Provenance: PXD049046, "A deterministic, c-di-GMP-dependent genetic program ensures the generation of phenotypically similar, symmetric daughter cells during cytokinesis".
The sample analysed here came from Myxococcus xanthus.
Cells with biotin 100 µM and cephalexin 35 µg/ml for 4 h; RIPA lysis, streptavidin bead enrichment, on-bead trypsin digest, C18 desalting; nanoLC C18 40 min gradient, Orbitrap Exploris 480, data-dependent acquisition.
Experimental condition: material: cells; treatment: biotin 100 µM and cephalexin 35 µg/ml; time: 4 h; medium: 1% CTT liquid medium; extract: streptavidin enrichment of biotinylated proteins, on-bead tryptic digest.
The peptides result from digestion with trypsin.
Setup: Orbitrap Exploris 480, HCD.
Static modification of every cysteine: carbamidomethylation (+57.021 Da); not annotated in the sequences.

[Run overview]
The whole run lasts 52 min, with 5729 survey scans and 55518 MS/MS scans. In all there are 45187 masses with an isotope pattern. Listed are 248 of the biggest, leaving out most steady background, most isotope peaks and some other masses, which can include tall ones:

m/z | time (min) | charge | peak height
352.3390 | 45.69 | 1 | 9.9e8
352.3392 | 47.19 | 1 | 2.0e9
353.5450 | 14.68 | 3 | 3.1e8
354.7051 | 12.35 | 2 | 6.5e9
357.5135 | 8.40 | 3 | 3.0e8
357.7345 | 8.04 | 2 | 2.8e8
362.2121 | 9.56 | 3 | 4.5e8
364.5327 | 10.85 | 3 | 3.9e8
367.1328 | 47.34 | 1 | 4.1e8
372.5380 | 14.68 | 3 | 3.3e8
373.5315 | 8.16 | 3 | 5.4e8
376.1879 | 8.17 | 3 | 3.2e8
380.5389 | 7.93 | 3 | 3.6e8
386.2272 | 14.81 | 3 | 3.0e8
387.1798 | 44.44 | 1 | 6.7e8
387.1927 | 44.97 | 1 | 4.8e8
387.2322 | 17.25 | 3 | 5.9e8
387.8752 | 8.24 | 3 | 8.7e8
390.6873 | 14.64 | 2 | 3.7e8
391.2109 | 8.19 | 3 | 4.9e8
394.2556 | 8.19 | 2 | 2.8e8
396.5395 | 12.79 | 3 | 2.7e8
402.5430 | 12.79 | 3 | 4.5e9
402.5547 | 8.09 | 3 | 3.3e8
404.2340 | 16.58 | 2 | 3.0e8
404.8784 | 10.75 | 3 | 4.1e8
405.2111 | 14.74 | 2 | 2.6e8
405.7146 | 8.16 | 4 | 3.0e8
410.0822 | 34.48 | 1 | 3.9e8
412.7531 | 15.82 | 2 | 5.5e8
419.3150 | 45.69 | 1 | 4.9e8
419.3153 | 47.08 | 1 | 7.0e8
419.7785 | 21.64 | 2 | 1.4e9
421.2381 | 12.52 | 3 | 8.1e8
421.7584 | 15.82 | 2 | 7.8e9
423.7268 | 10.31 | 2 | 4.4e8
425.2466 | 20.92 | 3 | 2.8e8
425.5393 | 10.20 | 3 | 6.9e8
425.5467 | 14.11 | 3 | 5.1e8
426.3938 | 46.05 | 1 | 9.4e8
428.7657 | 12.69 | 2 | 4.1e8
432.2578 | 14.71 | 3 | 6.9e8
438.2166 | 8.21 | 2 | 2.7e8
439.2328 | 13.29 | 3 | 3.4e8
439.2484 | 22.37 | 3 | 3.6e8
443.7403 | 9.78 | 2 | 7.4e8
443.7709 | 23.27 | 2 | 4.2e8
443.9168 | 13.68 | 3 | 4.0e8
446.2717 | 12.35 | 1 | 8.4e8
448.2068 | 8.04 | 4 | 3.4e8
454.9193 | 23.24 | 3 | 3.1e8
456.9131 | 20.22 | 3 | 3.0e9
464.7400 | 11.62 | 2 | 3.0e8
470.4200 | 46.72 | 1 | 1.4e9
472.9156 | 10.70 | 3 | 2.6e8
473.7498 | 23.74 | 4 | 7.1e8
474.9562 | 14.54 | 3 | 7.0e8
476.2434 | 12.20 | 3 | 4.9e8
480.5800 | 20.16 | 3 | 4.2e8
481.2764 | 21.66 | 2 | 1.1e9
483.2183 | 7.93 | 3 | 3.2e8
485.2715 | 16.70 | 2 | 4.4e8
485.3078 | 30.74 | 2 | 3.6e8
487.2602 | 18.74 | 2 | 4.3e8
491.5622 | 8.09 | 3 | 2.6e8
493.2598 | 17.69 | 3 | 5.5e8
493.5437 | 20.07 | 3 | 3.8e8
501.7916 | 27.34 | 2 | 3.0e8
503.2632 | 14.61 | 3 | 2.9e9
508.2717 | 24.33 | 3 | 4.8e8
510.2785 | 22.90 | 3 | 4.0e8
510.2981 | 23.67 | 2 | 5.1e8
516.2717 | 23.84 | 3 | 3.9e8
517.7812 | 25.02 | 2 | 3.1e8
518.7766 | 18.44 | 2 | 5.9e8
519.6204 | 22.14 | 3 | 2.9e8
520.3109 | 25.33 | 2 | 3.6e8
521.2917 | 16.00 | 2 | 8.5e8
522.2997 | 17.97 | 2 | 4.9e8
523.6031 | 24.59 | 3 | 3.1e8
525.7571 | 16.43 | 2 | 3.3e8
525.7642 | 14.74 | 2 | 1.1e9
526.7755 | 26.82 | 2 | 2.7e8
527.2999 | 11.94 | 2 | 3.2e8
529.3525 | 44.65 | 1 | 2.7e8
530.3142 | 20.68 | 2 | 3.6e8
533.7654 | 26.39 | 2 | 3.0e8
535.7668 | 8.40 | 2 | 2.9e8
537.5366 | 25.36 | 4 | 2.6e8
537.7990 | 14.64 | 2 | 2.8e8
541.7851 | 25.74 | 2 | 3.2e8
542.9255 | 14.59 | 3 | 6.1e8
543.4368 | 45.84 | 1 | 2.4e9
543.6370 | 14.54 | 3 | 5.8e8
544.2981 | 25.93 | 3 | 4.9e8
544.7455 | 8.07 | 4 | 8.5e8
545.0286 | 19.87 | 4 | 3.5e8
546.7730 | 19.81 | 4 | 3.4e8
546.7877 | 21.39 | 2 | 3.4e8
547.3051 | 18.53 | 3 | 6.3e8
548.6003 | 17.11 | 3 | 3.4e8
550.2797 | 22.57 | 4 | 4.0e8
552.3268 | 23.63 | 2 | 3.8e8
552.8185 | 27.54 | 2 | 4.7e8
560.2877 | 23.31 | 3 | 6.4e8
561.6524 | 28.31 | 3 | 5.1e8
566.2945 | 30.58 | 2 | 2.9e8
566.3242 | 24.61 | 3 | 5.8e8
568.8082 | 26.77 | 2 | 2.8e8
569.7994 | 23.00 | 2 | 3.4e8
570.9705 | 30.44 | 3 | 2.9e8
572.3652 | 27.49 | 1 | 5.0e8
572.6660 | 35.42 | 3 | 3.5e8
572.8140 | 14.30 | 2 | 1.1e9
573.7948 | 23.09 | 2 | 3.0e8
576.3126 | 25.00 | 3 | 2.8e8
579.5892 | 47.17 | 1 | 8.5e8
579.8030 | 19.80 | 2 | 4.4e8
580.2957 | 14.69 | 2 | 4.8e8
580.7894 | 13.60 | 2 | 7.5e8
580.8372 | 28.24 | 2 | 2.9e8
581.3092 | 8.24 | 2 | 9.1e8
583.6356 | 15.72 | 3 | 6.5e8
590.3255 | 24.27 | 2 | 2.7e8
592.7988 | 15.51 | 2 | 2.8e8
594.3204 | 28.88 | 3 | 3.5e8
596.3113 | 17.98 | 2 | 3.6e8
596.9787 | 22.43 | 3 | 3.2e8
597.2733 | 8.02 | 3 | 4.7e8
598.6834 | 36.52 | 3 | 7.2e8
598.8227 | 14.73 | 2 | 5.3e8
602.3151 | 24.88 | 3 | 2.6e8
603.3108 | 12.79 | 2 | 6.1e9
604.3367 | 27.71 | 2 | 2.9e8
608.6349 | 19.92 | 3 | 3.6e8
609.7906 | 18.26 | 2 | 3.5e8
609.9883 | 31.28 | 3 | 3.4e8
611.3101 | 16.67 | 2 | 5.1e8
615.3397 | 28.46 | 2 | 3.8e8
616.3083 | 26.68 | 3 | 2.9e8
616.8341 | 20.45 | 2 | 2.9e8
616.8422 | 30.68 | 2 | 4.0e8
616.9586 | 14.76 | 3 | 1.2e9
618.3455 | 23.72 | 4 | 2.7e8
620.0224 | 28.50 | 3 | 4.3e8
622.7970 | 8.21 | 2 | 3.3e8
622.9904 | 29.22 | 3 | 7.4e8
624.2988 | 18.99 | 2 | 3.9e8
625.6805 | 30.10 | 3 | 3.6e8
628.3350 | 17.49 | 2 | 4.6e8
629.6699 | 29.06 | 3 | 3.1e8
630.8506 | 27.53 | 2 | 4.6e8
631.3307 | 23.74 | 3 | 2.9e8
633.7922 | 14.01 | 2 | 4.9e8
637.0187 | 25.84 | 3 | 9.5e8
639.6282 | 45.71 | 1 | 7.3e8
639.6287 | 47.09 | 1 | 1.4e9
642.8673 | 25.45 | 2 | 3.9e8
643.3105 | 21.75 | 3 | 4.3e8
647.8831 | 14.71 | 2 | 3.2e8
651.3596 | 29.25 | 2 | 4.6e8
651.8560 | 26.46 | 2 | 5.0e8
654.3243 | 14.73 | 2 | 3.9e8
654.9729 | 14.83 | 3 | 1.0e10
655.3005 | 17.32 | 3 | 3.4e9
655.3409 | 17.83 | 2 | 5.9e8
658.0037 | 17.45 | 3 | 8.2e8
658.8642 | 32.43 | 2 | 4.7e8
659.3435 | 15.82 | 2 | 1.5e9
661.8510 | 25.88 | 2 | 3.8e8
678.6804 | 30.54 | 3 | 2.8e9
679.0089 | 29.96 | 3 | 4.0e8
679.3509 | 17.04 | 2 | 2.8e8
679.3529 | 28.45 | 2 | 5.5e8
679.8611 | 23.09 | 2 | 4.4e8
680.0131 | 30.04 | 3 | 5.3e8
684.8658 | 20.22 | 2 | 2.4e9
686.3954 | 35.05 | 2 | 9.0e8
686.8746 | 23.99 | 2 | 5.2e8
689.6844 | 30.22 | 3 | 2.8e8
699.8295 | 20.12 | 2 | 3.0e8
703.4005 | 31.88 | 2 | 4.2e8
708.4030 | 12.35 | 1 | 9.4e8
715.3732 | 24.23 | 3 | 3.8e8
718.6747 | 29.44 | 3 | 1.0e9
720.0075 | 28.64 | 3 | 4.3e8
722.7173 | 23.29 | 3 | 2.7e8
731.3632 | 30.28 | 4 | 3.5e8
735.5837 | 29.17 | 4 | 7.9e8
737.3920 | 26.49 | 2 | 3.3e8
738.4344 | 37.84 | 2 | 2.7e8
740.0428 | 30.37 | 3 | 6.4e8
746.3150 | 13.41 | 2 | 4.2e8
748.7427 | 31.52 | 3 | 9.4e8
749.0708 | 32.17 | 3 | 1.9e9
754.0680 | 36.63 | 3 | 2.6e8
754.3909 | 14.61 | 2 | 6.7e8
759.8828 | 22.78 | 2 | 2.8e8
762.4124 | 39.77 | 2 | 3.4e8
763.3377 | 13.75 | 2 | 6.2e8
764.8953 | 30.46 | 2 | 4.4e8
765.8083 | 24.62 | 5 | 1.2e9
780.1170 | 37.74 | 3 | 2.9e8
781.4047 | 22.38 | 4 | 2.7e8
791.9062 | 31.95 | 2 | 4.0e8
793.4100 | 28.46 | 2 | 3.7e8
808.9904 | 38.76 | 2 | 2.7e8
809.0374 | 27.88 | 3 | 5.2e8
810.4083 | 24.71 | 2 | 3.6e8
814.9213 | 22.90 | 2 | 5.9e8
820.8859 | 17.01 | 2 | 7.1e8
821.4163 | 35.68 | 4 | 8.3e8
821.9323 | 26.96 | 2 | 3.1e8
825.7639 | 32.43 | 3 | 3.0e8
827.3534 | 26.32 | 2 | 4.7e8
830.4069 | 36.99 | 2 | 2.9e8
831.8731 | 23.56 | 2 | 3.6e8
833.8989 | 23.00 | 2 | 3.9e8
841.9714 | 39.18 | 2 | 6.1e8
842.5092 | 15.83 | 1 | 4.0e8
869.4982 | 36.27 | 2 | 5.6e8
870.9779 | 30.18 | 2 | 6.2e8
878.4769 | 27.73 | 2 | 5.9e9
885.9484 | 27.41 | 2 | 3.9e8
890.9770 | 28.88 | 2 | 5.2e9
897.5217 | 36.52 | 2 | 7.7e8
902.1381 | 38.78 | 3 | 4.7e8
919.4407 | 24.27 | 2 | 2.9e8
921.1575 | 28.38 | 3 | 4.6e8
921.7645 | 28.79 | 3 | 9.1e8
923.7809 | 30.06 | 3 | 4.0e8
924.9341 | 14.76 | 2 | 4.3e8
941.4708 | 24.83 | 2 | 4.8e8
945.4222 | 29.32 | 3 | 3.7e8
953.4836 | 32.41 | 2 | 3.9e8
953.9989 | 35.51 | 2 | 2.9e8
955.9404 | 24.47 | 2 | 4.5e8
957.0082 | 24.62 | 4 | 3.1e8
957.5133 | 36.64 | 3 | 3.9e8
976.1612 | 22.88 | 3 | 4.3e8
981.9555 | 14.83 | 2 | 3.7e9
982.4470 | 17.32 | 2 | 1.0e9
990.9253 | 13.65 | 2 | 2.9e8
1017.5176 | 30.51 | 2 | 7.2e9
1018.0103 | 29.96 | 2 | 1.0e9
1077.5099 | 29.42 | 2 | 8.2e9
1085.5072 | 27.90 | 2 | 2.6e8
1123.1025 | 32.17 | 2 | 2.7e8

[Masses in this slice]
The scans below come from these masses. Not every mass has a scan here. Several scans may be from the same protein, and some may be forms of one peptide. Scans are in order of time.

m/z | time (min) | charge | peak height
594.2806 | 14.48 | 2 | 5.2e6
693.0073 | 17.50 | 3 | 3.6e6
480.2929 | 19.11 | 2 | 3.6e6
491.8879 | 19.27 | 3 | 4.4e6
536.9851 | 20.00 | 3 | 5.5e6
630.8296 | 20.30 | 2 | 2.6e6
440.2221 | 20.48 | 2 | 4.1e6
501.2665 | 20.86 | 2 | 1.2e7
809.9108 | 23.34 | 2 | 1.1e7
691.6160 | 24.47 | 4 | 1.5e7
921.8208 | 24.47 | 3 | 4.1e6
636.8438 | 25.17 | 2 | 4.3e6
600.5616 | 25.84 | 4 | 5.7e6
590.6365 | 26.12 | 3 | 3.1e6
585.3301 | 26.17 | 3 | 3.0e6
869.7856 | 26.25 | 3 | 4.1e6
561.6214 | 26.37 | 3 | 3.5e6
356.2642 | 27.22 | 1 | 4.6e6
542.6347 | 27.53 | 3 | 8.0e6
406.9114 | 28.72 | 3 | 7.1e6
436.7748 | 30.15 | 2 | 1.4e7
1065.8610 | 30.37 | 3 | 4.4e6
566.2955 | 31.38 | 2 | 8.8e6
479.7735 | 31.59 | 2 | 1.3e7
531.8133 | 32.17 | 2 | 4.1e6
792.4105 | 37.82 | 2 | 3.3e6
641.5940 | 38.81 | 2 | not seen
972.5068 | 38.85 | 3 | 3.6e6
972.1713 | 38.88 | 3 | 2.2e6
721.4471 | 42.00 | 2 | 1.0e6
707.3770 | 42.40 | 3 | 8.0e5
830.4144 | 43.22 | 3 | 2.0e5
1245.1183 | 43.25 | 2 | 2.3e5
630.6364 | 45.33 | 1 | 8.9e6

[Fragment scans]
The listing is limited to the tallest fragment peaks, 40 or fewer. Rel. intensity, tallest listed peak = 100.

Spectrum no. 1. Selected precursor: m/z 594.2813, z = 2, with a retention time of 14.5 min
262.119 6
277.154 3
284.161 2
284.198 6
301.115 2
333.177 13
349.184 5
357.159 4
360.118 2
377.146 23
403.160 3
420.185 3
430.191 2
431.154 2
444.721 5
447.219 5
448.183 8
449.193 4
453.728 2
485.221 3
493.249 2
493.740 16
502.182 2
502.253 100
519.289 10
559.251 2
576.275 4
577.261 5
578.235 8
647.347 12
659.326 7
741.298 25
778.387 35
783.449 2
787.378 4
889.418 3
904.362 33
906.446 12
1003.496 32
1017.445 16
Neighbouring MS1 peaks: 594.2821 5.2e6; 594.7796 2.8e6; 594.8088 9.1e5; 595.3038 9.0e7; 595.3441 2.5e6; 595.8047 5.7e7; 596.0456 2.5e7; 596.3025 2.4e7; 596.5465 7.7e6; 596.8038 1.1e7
Candidate: AVIYYENCR
Confidence: 99%
From: Uncharacterized protein (Q846S6)
Labelled peaks:
284.198,b3
449.193,y3
578.235,y4
741.298,y5
904.362,y6
1017.445,y7

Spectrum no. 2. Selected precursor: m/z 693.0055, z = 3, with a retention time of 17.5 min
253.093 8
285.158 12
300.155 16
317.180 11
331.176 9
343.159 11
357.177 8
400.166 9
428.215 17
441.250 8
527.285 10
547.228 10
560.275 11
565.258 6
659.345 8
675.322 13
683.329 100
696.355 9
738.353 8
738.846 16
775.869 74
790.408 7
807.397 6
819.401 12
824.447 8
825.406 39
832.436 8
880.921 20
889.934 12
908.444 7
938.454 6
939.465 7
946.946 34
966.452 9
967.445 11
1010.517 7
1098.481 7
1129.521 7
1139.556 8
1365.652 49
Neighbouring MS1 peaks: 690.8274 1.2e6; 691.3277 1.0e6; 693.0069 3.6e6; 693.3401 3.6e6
Candidate: ALDQVGQPEEADKSFSEVK
Confidence: 99%
From: Uncharacterized protein (Q846S6)
Labelled peaks:
285.158,int(QVG)
300.155,b3
343.159,int(DQV)
357.177,int(LDQ)
428.215,b4
527.285,b5
683.329,y12(2+)
696.355,y6
738.353,y13-H2O(2+)
738.846,y13-NH3(2+)
775.869,y14(2+)
824.447,y7
825.406,y15(2+)
880.921,y16-NH3(2+)
938.454,b9
939.465,b9 13C
946.946,y17(2+)
1010.517,y9
1139.556,y10
1365.652,y12

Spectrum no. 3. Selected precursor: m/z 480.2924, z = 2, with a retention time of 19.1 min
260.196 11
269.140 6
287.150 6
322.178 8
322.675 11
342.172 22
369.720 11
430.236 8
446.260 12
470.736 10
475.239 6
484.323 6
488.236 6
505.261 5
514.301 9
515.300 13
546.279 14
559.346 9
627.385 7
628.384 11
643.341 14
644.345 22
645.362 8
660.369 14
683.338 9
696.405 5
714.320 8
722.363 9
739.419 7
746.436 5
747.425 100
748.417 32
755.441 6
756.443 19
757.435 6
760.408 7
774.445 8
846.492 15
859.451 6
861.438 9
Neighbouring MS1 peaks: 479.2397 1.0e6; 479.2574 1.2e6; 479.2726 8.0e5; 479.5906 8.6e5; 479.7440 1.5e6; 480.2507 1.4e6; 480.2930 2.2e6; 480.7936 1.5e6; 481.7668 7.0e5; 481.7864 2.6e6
Candidate: LVSTLGELK
Confidence: 99%
From: ABC1 domain protein (MXAN_0725, Q1DED0)
Labelled peaks:
260.196,y2
446.260,y4
559.346,y5
747.425,y7
846.492,y8

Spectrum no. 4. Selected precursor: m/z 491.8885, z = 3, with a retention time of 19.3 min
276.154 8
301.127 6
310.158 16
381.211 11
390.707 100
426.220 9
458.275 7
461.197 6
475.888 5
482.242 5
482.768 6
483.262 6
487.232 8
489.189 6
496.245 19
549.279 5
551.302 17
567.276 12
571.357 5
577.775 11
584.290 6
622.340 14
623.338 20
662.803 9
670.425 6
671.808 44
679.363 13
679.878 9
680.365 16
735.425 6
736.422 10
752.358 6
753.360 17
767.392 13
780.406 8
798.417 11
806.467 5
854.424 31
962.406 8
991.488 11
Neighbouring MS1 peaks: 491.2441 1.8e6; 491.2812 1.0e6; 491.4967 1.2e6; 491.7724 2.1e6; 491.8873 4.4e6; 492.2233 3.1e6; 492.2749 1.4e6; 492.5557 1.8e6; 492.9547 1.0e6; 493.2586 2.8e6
Candidate: MGMYHSSLGEFSK
Confidence: 99%
From: Uncharacterized protein (Q846S6)
Labelled peaks:
381.211,y3
489.189,int(GMYH)
496.245,y9(2+)
567.276,y5
577.775,y10(2+)
662.803,y12-H2O(2+)
671.808,y12(2+)
680.365,y6
767.392,y7
854.424,y8
991.488,y9

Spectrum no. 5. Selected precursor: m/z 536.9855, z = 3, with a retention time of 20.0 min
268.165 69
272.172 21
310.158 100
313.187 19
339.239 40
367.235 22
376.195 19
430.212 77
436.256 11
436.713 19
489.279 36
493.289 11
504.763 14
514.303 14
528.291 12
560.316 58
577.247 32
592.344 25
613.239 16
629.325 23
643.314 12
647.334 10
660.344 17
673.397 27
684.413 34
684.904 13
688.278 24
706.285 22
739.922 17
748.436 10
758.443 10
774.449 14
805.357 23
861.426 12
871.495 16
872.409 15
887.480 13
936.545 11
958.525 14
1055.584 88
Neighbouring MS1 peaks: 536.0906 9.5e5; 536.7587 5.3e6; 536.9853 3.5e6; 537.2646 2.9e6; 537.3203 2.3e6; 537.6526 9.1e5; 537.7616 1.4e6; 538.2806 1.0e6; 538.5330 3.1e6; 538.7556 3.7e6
Candidate: LQAIKPSPTLALNSR
Confidence: 99%
From: Aminotransferase (HNV28_29735, A0A7Y4MUB7)
Labelled peaks:
313.187,b3
339.239,int(IKP)
376.195,y3
436.256,y8(2+)
489.279,y4
528.291,y10(2+)
560.316,y5
592.344,y11(2+)
673.397,y6
684.413,y13(2+)
739.922,y14-NH3(2+)
748.436,y14(2+)
774.449,y7
871.495,y8
936.545,b9
958.525,y9
1055.584,y10

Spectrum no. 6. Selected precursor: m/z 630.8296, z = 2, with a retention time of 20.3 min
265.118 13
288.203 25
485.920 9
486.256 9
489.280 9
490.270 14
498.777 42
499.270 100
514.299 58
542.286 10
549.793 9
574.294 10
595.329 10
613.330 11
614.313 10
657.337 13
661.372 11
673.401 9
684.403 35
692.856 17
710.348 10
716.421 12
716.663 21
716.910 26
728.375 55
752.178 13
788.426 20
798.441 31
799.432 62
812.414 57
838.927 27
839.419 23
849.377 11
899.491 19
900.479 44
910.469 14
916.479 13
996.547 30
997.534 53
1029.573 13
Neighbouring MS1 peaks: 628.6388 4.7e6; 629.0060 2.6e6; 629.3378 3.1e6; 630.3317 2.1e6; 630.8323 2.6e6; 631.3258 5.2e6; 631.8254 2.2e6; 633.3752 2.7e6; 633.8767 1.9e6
Candidate: YTPTNGIPELR
Confidence: 99%
From: Aminotransferase (HNV28_29735, A0A7Y4MUB7)
Labelled peaks:
265.118,b2
288.203,y2
498.777,y9(2+)
514.299,y4
684.403,y6
798.441,y7
899.491,y8
996.547,y9

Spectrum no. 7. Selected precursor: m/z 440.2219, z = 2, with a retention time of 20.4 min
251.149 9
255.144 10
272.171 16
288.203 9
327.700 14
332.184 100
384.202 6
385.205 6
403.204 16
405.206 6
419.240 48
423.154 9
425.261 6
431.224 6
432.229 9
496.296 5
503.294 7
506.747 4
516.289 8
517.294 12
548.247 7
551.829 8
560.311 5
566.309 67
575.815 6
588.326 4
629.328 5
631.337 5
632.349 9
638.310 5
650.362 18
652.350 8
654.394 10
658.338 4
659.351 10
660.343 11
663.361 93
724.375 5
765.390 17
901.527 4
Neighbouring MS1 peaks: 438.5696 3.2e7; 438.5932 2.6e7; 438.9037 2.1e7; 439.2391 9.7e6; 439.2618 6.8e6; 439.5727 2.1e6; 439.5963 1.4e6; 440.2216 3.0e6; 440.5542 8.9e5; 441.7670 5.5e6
Candidate: TDPFFPR
Confidence: 95%
From: Uncharacterized protein (Q846S6)
Labelled peaks:
255.144,y2-NH3
272.171,y2
332.184,y5(2+)
419.240,y3
566.309,y4
663.361,y5

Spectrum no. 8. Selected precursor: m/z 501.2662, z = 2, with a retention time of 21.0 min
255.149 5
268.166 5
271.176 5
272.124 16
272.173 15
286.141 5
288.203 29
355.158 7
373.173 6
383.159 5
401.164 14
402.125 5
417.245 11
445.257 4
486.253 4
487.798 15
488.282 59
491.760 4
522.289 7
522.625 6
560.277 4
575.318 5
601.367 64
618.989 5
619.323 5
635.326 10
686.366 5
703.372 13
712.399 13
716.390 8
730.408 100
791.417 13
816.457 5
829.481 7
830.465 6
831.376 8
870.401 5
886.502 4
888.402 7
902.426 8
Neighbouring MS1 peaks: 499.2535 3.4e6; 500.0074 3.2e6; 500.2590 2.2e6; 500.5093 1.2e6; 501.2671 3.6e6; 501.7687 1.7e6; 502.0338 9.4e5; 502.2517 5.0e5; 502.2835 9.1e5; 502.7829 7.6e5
Candidate: VGEDIEALR
Confidence: 65%
From: Leucine--tRNA ligase (leuS, A0AAE6G1J6), if the peptide is right
Labelled peaks:
271.176,y2-NH3
286.141,b3
288.203,y2
373.173,a4
383.159,b4-H2O
401.164,b4
488.282,y4
601.367,y5
716.390,y6

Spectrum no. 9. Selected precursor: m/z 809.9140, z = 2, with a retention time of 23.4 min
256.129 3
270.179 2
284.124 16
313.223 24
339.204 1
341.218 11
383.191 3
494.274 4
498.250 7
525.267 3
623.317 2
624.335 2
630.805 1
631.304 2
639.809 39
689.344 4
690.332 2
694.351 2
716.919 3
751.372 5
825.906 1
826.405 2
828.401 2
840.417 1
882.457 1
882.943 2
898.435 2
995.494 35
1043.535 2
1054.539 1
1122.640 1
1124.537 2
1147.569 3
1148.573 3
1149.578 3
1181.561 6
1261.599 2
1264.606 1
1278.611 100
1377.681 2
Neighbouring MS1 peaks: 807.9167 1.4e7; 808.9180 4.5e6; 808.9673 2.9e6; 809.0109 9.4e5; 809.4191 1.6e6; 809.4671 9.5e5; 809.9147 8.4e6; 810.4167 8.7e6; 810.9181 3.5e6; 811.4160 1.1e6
Candidate: VAAVPGEPFGAEGYVR
Confidence: 99%
From: Aminotransferase (HNV28_29735, A0A7Y4MUB7)
Labelled peaks:
284.124,int(PGE)
313.223,a4
339.204,int(AAVP)
341.218,b4
383.191,int(VPGE)
494.274,y4
498.250,y9(2+)
623.317,y5
624.335,b7
630.805,y12-H2O(2+)
631.304,y12-H2O(2+) 13C
639.809,y12(2+)
689.344,y13(2+)
694.351,y6
751.372,y7
898.435,y8
995.494,y9
1124.537,y10
1181.561,y11
1278.611,y12
1377.681,y13

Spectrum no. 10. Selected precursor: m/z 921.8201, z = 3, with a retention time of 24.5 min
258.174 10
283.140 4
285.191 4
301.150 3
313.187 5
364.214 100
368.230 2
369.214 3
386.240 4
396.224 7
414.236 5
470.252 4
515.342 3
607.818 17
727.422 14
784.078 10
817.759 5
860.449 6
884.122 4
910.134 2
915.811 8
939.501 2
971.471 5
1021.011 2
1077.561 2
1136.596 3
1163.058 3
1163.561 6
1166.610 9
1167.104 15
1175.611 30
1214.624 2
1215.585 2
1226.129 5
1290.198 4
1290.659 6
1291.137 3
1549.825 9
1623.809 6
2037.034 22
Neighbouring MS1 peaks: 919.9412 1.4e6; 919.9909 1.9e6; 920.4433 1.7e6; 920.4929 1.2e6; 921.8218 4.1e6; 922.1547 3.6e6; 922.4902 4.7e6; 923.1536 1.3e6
Candidate: LAGATPVIVPTREEDGFAPDPDAIRR
Confidence: 90%
From: Aminotransferase (HNV28_29735, A0A7Y4MUB7)
Labelled peaks:
258.174,y4(2+)
285.191,a4
301.150,int(AGAT)
313.187,b4
364.214,y6(2+)
369.214,int(ATPV)
386.240,a5
396.224,b5-H2O
414.236,b5
470.252,y8(2+)
515.342,y4
607.818,y11(2+)
727.422,y6
860.449,y24(3+)
884.122,y25(3+)
915.811,p-H2O(3+)
939.501,y8
971.471,y17(2+)
1021.011,y18(2+)
1166.610,y21-H2O(2+)
1167.104,y21-NH3(2+)
1175.611,y21(2+)
1214.624,y11
1226.129,y22(2+)
1549.825,b15
2037.034,b20

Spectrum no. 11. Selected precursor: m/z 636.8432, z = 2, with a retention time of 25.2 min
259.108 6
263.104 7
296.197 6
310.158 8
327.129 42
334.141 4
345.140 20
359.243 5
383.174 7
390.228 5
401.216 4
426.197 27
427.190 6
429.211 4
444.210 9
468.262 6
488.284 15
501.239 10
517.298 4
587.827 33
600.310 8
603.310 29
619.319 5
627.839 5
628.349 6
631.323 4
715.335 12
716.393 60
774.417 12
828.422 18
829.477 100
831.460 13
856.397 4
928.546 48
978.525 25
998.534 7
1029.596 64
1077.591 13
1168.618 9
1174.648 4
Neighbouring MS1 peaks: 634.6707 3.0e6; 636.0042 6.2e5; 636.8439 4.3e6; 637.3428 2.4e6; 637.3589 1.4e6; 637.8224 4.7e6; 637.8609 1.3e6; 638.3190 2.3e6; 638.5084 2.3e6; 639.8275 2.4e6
Candidate: NETVILDEIAR
Confidence: 99%
From: Uncharacterized protein (Q846S6)
Labelled peaks:
327.129,b3-H2O
345.140,b3
359.243,y3
426.197,b4-H2O
444.210,b4
488.284,y4
603.310,y5
627.839,p-H2O(2+)
716.393,y6
829.477,y7
928.546,y8
1029.596,y9
Apparently also in the isolation window: VPVFNTVAEAVK, charge 2, m/z 637.36; its peaks: b3 296.197, y5 517.298, y8 831.460, y9 978.525, y10 1077.591, y11 1174.648

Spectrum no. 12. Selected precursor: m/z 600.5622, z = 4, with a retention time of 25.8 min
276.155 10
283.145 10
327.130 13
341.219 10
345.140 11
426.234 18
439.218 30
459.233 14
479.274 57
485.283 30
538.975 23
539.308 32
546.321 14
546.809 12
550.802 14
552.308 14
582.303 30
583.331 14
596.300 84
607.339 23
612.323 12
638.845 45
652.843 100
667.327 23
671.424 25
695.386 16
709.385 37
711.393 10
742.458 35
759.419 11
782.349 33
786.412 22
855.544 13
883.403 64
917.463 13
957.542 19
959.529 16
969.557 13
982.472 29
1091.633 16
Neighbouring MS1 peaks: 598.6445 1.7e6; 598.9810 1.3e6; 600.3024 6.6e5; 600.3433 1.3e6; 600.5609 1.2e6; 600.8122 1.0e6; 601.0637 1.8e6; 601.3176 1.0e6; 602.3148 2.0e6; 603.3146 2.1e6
Candidate: IAEVLRPHDCLIVTDDIYEK
Confidence: 90%
From: Aminotransferase (HNV28_29735, A0A7Y4MUB7)
Labelled peaks:
276.155,y2
439.218,y3
552.308,y4
596.300,b10(2+)
652.843,b11(2+)
667.327,y5
709.385,b12(2+)
782.349,y6
883.403,y7
982.472,y8

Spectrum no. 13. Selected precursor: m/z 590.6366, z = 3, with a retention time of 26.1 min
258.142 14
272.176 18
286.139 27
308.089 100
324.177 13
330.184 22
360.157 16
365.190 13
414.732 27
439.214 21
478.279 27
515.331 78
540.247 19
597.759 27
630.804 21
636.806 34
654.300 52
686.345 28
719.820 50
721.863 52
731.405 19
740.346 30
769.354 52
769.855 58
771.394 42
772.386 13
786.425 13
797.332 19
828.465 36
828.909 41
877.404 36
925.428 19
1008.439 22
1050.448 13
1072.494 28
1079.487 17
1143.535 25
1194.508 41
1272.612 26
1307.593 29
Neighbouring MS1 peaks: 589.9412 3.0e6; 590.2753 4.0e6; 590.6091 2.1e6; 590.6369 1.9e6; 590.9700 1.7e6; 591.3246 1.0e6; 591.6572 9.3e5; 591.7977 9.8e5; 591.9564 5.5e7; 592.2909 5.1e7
Candidate: LDVAVSLFKNDEYEK
Confidence: 99%
From: Uncharacterized protein (Q846S6)
Labelled peaks:
258.142,y2-H2O
286.139,int(DVA)
439.214,y3
478.279,b9-H2O(2+)
636.806,y10(2+)
686.345,y11(2+)
721.863,y12(2+)
771.394,y13(2+)
797.332,y6
828.909,y14(2+)
925.428,y7
1072.494,y8
1272.612,y10
Apparently also in the isolation window: MVVMLDAMHSEEFTK, charge 3, m/z 589.94; its peaks: b3 330.184, y6 740.346, y7 877.404, y8 1008.439, y9 1079.487, y10 1194.508, y11 1307.593

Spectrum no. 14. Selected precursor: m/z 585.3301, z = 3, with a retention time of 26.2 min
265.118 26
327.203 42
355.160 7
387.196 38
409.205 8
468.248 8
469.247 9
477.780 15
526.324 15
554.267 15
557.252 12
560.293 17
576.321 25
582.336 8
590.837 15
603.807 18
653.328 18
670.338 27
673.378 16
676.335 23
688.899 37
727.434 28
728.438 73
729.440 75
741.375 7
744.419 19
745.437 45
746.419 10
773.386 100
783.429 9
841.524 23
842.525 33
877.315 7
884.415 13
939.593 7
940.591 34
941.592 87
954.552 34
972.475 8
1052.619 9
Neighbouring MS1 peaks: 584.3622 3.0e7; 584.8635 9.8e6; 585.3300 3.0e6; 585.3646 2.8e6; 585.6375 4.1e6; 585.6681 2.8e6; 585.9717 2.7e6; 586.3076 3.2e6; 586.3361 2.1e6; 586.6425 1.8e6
Candidate: TYLPVHDQLEALVKK
Confidence: 60%
From: Uncharacterized protein (Q846S6), if the peptide is right
Labelled peaks:
265.118,b2
582.336,y10-NH3(2+)
590.837,y10(2+)
688.899,y12(2+)
745.437,y13(2+)
Apparently also in the isolation window: QSPLALWQAR, charge 2, m/z 585.33; its peaks: y4 560.293, y5 673.378, y6 744.419, y8 954.552

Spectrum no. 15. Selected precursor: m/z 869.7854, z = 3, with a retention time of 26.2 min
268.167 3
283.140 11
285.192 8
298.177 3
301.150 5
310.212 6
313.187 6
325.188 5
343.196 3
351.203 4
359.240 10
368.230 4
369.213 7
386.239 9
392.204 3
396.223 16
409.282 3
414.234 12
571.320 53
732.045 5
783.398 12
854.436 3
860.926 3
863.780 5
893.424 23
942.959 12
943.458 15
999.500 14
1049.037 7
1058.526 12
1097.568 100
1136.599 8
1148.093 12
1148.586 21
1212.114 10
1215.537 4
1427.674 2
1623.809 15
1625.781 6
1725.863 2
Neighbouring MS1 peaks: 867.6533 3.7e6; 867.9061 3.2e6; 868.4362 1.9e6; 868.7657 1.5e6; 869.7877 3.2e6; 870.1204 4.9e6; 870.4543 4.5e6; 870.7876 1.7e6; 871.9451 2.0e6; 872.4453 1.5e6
Relative to scan 10, the neutral mass is about 156.10 Da lighter. Recurring here: scan 10's b4 and b5. Moved by the same mass, divided by the ion's charge: scan 10's y4 to 359.240 (y3 here), y6 to 571.320 (y5 here), y8 to 783.398 (y7 here), y8(2+) to 392.204 (y7(2+) here), y11 to 1058.526 (y10 here).
Candidate: LAGATPVIVPTREEDGFAPDPDAIR
Confidence: 99%
From: Aminotransferase (HNV28_29735, A0A7Y4MUB7)
Labelled peaks:
285.192,a4
298.177,int(TPV)
301.150,int(AGAT)
310.212,int(PVI)
313.187,b4
359.240,y3
369.213,int(ATPV)
386.239,a5
392.204,y7(2+)
396.223,b5-H2O
409.282,int(PVIV)
414.234,b5
571.320,y5
783.398,y7
854.436,y8
863.780,p-H2O(3+)
893.424,y16(2+)
942.959,y17(2+)
943.458,y17(2+) 13C
999.500,y18(2+)
1049.037,y19(2+)
1058.526,y10
1097.568,y20(2+)
1148.093,y21(2+)
1148.586,y21(2+) 13C
1212.114,y23(2+)

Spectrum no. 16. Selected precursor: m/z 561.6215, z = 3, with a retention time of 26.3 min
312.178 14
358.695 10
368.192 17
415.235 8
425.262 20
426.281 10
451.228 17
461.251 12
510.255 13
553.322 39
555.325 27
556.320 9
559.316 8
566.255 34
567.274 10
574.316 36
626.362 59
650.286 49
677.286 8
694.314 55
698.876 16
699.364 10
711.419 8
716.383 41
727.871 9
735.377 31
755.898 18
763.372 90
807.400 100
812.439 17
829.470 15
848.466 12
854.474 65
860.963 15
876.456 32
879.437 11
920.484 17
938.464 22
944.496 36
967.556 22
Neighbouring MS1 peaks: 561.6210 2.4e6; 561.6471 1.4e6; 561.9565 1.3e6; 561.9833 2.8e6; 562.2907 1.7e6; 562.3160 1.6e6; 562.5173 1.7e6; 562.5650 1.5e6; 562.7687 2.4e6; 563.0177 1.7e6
Candidate: YRESNIILQDFER
Confidence: 99%
From: Uncharacterized protein (Q846S6)
Labelled peaks:
451.228,y3
566.255,y4
574.316,y9(2+)
650.286,b5
677.286,y5-NH3
694.314,y5
735.377,a6
763.372,b6
807.400,y6
848.466,a7
876.456,b7
920.484,y7
Apparently also in the isolation window: RLGVEAIDLYQIHR, charge 3, m/z 561.65; its peaks: y2 312.178, y3 425.262, b4 426.281, y4 553.322, b5 555.325, b6 626.362, y5 716.383, y6 829.470, b8 854.474, y7 944.496, b9 967.556

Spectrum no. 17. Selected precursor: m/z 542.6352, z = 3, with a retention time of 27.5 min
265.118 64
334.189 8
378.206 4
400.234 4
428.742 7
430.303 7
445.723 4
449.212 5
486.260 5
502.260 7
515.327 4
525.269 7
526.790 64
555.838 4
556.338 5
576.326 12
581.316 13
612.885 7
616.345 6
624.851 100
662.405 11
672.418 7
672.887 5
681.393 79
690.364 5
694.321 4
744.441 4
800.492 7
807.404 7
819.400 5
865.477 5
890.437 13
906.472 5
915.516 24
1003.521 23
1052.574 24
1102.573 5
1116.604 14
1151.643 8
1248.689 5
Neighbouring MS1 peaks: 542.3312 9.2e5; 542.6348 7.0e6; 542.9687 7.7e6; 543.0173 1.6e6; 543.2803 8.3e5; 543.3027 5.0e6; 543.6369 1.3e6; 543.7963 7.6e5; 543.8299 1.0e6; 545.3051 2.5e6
Candidate: TYLPVHDQLEALVK
Confidence: 99%
From: Uncharacterized protein (Q846S6)
Labelled peaks:
265.118,b2
334.189,int(PVH)
378.206,b3
430.303,y4
449.212,int(PVHD)
525.269,b9-H2O(2+)
526.790,y9(2+)
576.326,y10(2+)
624.851,y11(2+)
681.393,y12(2+)
800.492,y7
915.516,y8
1052.574,y9
1151.643,y10
1248.689,y11

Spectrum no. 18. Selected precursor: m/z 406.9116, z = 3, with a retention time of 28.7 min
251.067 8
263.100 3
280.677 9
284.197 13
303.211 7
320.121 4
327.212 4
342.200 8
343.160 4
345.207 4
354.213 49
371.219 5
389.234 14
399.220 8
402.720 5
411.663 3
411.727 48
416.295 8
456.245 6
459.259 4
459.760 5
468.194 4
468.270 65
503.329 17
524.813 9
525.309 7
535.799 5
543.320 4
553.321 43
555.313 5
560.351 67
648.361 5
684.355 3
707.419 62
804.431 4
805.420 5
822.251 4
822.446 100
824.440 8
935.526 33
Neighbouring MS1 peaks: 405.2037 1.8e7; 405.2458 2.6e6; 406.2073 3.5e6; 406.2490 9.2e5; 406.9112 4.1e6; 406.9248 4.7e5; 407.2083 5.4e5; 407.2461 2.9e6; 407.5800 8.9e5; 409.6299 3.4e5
Candidate: LGLLDFGSIKR
Confidence: 99%
From: ABC1 domain protein (MXAN_0725, Q1DED0)
Labelled peaks:
280.677,y5(2+)
284.197,b3
303.211,y2
320.121,int(DFG)
342.200,int(LLD)
345.207,y6-H2O(2+)
354.213,y6(2+)
399.220,int(GLLD)
402.720,y7-H2O(2+)
411.727,y7(2+)
416.295,y3
459.259,y8-H2O(2+)
459.760,y8-NH3(2+)
468.270,y8(2+)
503.329,y4
524.813,y9(2+)
543.320,y5-NH3
553.321,y10(2+)
560.351,y5
707.419,y6
804.431,y7-H2O
805.420,y7-NH3
822.446,y7
935.526,y8

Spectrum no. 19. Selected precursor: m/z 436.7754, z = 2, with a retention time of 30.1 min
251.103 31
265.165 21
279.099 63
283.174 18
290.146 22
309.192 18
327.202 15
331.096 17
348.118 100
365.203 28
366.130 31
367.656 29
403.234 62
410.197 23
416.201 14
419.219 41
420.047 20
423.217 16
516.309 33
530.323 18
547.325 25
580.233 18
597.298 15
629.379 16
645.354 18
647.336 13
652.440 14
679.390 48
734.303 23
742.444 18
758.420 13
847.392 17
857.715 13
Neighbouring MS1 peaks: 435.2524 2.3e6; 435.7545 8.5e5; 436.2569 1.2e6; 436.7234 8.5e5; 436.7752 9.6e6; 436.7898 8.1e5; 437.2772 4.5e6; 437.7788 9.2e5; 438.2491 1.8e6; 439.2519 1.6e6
Candidate: unidentified

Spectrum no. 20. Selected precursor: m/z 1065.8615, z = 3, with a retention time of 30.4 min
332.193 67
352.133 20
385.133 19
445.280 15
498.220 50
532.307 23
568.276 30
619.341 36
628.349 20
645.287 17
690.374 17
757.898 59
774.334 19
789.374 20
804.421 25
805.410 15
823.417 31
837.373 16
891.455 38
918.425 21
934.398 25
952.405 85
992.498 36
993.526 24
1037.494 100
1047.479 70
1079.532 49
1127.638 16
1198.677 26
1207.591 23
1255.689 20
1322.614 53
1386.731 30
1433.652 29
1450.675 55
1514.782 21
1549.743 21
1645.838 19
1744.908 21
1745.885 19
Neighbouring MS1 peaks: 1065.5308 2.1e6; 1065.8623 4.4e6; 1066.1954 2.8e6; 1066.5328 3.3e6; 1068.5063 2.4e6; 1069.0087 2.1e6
Candidate: MGYVAGPKPLLAGMQMVQDQSTSNASSIGQK isolated at M+1
Confidence: 85%
Labelled peaks:
332.193,y3
352.133,b3
445.280,y4
532.307,y5
619.341,y6
628.349,b13(2+)
690.374,y7
757.898,b15(2+)
804.421,b8
823.417,b16(2+)
891.455,y9
992.498,y10
1079.532,y11
1127.638,b11
1198.677,b12
1207.591,y12
1255.689,b13
1322.614,y13
1386.731,b14
1433.652,y14-NH3
1450.675,y14
1514.782,b15
1549.743,y15
1645.838,b16
1744.908,b17

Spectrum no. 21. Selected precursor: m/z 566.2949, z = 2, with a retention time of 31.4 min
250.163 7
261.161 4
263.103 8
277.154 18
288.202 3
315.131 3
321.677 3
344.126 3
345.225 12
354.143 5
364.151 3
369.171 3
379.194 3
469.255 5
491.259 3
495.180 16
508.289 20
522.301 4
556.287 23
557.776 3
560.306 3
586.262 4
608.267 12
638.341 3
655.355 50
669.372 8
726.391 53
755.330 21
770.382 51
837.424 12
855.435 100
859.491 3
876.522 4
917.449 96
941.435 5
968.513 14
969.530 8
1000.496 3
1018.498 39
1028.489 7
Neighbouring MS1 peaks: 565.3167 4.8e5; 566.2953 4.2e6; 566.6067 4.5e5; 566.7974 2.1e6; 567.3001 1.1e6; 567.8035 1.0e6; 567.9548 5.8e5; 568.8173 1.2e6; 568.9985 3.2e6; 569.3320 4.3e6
Candidate: YLEGLSFFR
Confidence: 99%
From: Uncharacterized protein (Q846S6)
Labelled peaks:
277.154,b2
469.255,y3
556.287,y4
557.776,p-NH3(2+)
669.372,y5
726.391,y6
837.424,y7-H2O
855.435,y7
968.513,y8
Apparently also in the isolation window: LTFDFYGIR, charge 2, m/z 566.29; its peaks: y2 288.202, y3 345.225, y4 508.289, y5 655.355, y6 770.382, y7 917.449, y8 1018.498

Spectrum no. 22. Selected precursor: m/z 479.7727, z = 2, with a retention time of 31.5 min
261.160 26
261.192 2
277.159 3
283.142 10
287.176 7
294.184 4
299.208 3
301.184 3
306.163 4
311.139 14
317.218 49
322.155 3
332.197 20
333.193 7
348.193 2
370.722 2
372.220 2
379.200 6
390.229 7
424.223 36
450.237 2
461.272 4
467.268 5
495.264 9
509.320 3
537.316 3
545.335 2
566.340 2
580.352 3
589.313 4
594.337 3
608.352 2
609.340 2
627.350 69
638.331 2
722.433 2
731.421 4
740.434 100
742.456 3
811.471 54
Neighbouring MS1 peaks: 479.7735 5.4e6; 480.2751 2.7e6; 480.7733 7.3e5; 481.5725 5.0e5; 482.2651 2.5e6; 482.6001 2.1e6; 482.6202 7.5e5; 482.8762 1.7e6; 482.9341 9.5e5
Candidate: FALFYLGK
Confidence: 98%
From: Uncharacterized protein (Q846S6)
Labelled peaks:
261.160,int(LF)
283.142,int(FY-CO)
299.208,y3-H2O
311.139,int(FY)
317.218,y3
332.197,b3
370.722,y6(2+)
424.223,int(LFY)
495.264,int(ALFY)
627.350,y5
740.434,y6
811.471,y7

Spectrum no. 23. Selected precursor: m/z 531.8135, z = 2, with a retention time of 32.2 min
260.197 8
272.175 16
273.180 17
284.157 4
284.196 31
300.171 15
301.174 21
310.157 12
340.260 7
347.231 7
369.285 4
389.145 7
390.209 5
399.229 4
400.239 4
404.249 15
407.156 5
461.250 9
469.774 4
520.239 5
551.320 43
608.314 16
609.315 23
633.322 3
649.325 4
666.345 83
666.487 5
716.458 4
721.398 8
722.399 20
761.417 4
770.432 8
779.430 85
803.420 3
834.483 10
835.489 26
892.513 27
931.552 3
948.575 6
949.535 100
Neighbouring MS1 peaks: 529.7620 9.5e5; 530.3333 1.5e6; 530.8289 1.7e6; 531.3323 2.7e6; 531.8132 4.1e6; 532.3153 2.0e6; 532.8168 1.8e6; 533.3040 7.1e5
Against scan 18, the neutral mass is about 156.10 Da lighter. Shared peaks include scan 18's b3. Moved by the same mass: that scan's y3 to 260.197 (y2 here), y4 to 347.231 (y3 here), y5 to 404.249 (y4 here), y6 to 551.320 (y5 here), y7 to 666.345 (y6 here).
Candidate: LGLLDFGSIK
Confidence: 99%
From: ABC1 domain protein (MXAN_0725, Q1DED0)
Labelled peaks:
260.197,y2
284.196,b3
347.231,y3
404.249,y4
407.156,int(DFGS)
551.320,y5
649.325,y6-NH3
666.345,y6
761.417,y7-H2O
779.430,y7
892.513,y8
949.535,y9
Apparently also in the isolation window: LLLLFAAGSR, charge 2, m/z 530.83; its peaks: b3 340.260, y4 390.209, y5 461.250, y6 608.314, y7 721.398, y8 834.483

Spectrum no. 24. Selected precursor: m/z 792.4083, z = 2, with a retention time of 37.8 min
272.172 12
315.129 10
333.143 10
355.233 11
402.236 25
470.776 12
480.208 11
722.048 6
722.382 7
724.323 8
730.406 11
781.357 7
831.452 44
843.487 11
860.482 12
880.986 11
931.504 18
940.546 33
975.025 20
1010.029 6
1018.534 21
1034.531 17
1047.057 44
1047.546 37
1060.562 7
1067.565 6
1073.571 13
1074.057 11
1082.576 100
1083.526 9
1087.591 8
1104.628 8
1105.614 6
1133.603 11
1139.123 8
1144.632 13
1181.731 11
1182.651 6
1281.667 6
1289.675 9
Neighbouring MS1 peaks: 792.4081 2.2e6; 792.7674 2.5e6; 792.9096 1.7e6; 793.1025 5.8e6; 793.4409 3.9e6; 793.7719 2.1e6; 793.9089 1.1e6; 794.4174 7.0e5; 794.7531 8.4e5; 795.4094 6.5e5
Candidate: QLILATYGPFFGAGE
Confidence: 75%
From: ABC1 domain protein (MXAN_0725, Q1DED0), if the peptide is right
Labelled peaks:
315.129,y4-H2O
333.143,y4
355.233,b3
480.208,y5
724.323,y7
781.357,y8
860.482,b8
1087.591,b10-NH3
1104.628,b10

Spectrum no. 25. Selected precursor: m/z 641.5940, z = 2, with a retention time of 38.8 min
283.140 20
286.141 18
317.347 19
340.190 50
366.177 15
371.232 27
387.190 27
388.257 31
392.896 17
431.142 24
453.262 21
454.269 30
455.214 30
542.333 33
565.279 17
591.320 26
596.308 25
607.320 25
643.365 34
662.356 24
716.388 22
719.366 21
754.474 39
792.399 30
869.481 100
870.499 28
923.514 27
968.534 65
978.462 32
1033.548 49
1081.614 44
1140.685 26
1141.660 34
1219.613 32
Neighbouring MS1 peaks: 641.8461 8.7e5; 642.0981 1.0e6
Candidate: no confident match

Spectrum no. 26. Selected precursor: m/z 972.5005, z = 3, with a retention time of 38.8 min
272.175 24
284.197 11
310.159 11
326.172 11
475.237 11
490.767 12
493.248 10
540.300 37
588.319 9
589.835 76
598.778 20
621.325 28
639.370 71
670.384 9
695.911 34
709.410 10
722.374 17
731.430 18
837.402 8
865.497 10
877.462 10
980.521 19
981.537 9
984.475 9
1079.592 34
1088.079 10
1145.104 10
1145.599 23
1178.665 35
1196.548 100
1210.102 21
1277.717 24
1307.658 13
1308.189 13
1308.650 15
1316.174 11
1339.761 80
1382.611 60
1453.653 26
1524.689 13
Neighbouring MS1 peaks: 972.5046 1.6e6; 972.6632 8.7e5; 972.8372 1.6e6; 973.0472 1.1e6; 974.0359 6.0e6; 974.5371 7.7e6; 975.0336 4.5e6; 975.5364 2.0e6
Candidate: ALVAK(bio)GVDVVVLAAGEPDFDTPDYVK isolated at M+1
Confidence: 90%
From: Aminotransferase (HNV28_29735, A0A7Y4MUB7)
Labelled peaks:
284.197,b3
490.767,b8(2+)
540.300,b9(2+)
589.835,b10(2+)
598.778,y10(2+)
621.325,y5
639.370,b11(2+)
695.911,b12(2+)
709.410,b5
722.374,y6
731.430,b13(2+)
837.402,y7
865.497,b7
980.521,b8
984.475,y8
1079.592,b9
1178.665,b10
1196.548,y10
1382.611,y12
1453.653,y13
1524.689,y14

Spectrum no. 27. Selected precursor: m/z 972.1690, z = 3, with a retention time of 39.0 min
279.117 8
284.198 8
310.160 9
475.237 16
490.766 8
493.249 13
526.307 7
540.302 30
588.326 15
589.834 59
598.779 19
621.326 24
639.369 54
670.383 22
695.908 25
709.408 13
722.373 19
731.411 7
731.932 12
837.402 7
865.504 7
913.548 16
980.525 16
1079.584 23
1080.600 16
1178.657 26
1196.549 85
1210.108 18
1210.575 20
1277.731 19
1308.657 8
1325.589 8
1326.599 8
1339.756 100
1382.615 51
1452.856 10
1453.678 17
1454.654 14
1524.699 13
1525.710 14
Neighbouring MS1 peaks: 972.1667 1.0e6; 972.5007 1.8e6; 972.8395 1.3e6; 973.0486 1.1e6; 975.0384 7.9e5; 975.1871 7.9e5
Candidate: ALVAK(bio)GVDVVVLAAGEPDFDTPDYVK
Confidence: 75%
From: Aminotransferase (HNV28_29735, A0A7Y4MUB7), if the peptide is right
Labelled peaks:
284.198,b3
490.766,b8(2+)
540.302,b9(2+)
589.834,b10(2+)
598.779,y10(2+)
621.326,y5
639.369,b11(2+)
695.908,b12(2+)
709.408,b5
722.373,y6
837.402,y7
865.504,b7
980.525,b8
1178.657,b10
1196.549,y10
1277.731,b11
1325.589,y11
1326.599,y11 13C
1382.615,y12
1524.699,y14
1525.710,y14 13C

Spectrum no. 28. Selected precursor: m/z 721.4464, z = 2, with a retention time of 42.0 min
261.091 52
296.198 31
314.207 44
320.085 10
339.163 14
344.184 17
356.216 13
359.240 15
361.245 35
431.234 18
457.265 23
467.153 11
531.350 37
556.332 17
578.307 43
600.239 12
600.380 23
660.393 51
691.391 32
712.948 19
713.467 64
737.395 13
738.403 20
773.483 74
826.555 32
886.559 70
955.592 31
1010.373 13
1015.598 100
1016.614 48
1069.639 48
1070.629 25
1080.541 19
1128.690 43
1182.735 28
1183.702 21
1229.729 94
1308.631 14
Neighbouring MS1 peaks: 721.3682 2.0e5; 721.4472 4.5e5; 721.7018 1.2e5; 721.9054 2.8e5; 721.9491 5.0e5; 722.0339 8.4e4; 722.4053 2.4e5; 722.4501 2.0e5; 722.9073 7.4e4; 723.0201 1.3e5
Candidate: VLTLELLEGLTLK
Confidence: 99%
From: ABC1 domain protein (MXAN_0725, Q1DED0)
Labelled peaks:
296.198,b3-H2O
314.207,b3
344.184,int(TLE)
356.216,int(LEL)
361.245,y3
457.265,int(LTLE)
531.350,y5
556.332,b5
660.393,y6
773.483,y7
886.559,y8
1015.598,y9
1128.690,y10
1229.729,y11
Apparently also in the isolation window: MELNEILQIALR, charge 2, m/z 721.91; its peaks: b2 261.091, y3 359.240, y5 600.380, y6 713.467, y7 826.555, y8 955.592, y9 1069.639

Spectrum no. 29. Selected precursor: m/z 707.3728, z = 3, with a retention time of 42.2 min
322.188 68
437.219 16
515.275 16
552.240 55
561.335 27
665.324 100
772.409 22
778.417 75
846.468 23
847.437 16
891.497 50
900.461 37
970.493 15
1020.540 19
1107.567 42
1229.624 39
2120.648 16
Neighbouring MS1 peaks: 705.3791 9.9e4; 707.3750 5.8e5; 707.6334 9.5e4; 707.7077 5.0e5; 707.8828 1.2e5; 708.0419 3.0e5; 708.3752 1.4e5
Candidate: GKPVTSAMQLSEILLDDFR
Confidence: 99%
From: Aminotransferase (HNV28_29735, A0A7Y4MUB7)
Labelled peaks:
322.188,y2
437.219,y3
552.240,y4
665.324,y5
772.409,b8
778.417,y6
891.497,y7
900.461,b9
1020.540,y8
1107.567,y9
1229.624,b12

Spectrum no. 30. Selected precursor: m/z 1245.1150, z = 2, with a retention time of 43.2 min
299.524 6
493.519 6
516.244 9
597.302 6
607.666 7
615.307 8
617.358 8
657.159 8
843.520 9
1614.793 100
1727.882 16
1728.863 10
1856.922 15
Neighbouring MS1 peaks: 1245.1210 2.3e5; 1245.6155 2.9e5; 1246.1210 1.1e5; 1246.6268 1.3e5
Candidate: EVGFTVELPDDEAEDLITEVLR
Confidence: 60%
From: ABC1 domain protein (MXAN_0725, Q1DED0), if the peptide is right
Labelled peaks:
516.244,b5-H2O
615.307,b6-H2O
617.358,y5
843.520,y7
1614.793,y14
1727.882,y15
1856.922,y16

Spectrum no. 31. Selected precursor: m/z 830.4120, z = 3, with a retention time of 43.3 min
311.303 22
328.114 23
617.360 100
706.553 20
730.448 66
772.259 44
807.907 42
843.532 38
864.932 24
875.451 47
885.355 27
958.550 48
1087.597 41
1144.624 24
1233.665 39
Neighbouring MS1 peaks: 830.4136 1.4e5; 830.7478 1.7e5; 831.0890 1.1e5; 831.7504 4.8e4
Candidate: EVGFTVELPDDEAEDLITEVLR
Confidence: 90%
From: ABC1 domain protein (MXAN_0725, Q1DED0)
Labelled peaks:
328.114,int(PDD)
617.360,y5
730.448,y6
807.907,y14(2+)
843.532,y7
875.451,b8
958.550,y8
1087.597,y9

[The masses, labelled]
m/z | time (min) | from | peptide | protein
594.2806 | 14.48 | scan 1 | AVIYYENCR | Uncharacterized protein (Q846S6)
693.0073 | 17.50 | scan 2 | ALDQVGQPEEADKSFSEVK | Uncharacterized protein (Q846S6)
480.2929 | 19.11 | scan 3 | LVSTLGELK | ABC1 domain protein (Q1DED0)
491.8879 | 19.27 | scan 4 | MGMYHSSLGEFSK | Uncharacterized protein (Q846S6)
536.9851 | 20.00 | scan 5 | LQAIKPSPTLALNSR | Aminotransferase (A0A7Y4MUB7)
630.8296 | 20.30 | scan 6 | YTPTNGIPELR | Aminotransferase (A0A7Y4MUB7)
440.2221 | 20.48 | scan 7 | TDPFFPR | Uncharacterized protein (Q846S6)
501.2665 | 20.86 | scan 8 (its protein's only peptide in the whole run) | VGEDIEALR (uncertain) | leuS, if the peptide is right (rests on one peptide)
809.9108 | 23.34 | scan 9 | VAAVPGEPFGAEGYVR | Aminotransferase (A0A7Y4MUB7)
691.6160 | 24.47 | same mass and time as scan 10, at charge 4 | LAGATPVIVPTREEDGFAPDPDAIRR | Aminotransferase (A0A7Y4MUB7)
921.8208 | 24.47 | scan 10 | LAGATPVIVPTREEDGFAPDPDAIRR | Aminotransferase (A0A7Y4MUB7)
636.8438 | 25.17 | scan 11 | NETVILDEIAR | Uncharacterized protein (Q846S6)
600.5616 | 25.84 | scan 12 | IAEVLRPHDCLIVTDDIYEK | Aminotransferase (A0A7Y4MUB7)
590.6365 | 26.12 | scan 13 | LDVAVSLFKNDEYEK | Uncharacterized protein (Q846S6)
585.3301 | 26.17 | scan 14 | TYLPVHDQLEALVKK (uncertain) | Uncharacterized protein (Q846S6), if the peptide is right
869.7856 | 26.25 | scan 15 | LAGATPVIVPTREEDGFAPDPDAIR | Aminotransferase (A0A7Y4MUB7)
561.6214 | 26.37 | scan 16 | YRESNIILQDFER | Uncharacterized protein (Q846S6)
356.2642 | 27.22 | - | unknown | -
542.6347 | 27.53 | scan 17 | TYLPVHDQLEALVK | Uncharacterized protein (Q846S6)
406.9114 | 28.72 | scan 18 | LGLLDFGSIKR | ABC1 domain protein (Q1DED0)
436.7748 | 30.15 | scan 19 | unknown | -
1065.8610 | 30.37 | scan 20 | MGYVAGPKPLLAGMQMVQDQSTSNASSIGQK isolated at M+1 | -
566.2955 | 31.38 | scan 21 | YLEGLSFFR | Uncharacterized protein (Q846S6)
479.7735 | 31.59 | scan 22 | FALFYLGK | Uncharacterized protein (Q846S6)
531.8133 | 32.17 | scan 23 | LGLLDFGSIK | ABC1 domain protein (Q1DED0)
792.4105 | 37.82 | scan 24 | QLILATYGPFFGAGE (uncertain) | ABC1 domain protein (Q1DED0), if the peptide is right
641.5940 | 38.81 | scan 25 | unknown | -
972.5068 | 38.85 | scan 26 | ALVAK(bio)GVDVVVLAAGEPDFDTPDYVK isolated at M+1 | Aminotransferase (A0A7Y4MUB7)
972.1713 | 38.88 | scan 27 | ALVAK(bio)GVDVVVLAAGEPDFDTPDYVK (uncertain) | Aminotransferase (A0A7Y4MUB7), if the peptide is right
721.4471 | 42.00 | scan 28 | VLTLELLEGLTLK | ABC1 domain protein (Q1DED0)
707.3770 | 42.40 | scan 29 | GKPVTSAMQLSEILLDDFR | Aminotransferase (A0A7Y4MUB7)
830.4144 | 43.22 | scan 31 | EVGFTVELPDDEAEDLITEVLR | ABC1 domain protein (Q1DED0)
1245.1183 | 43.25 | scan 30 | EVGFTVELPDDEAEDLITEVLR (uncertain) | ABC1 domain protein (Q1DED0), if the peptide is right
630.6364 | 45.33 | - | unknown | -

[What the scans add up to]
- Scans 1, 2, 4, 7, 11, 13, 16, 17, 21 and 22: 10 peptides of Uncharacterized protein (Q846S6). These scans cover residues 146-160, 192-204, 231-241, 269-287, 296-302, 305-313, 381-388 and 441-476 of its 673 residues. Scan 14 may belong here too.
- Scans 3, 18, 23, 28 and 31: 5 peptides of ABC1 domain protein (MXAN_0725, Q1DED0). These scans cover residues 56-64, 234-246, 296-306 and 336-357 of its 434 residues. Scans 24 and 30 may belong here too.
- Scans 5, 6, 9, 10, 12, 15, 26 and 29: 8 peptides of Aminotransferase (HNV28_29735, A0A7Y4MUB7). These scans cover residues 7-21, 24-49, 63-73, 133-158, 188-207 and 337-371 of its 396 residues. Scan 27 may belong here too.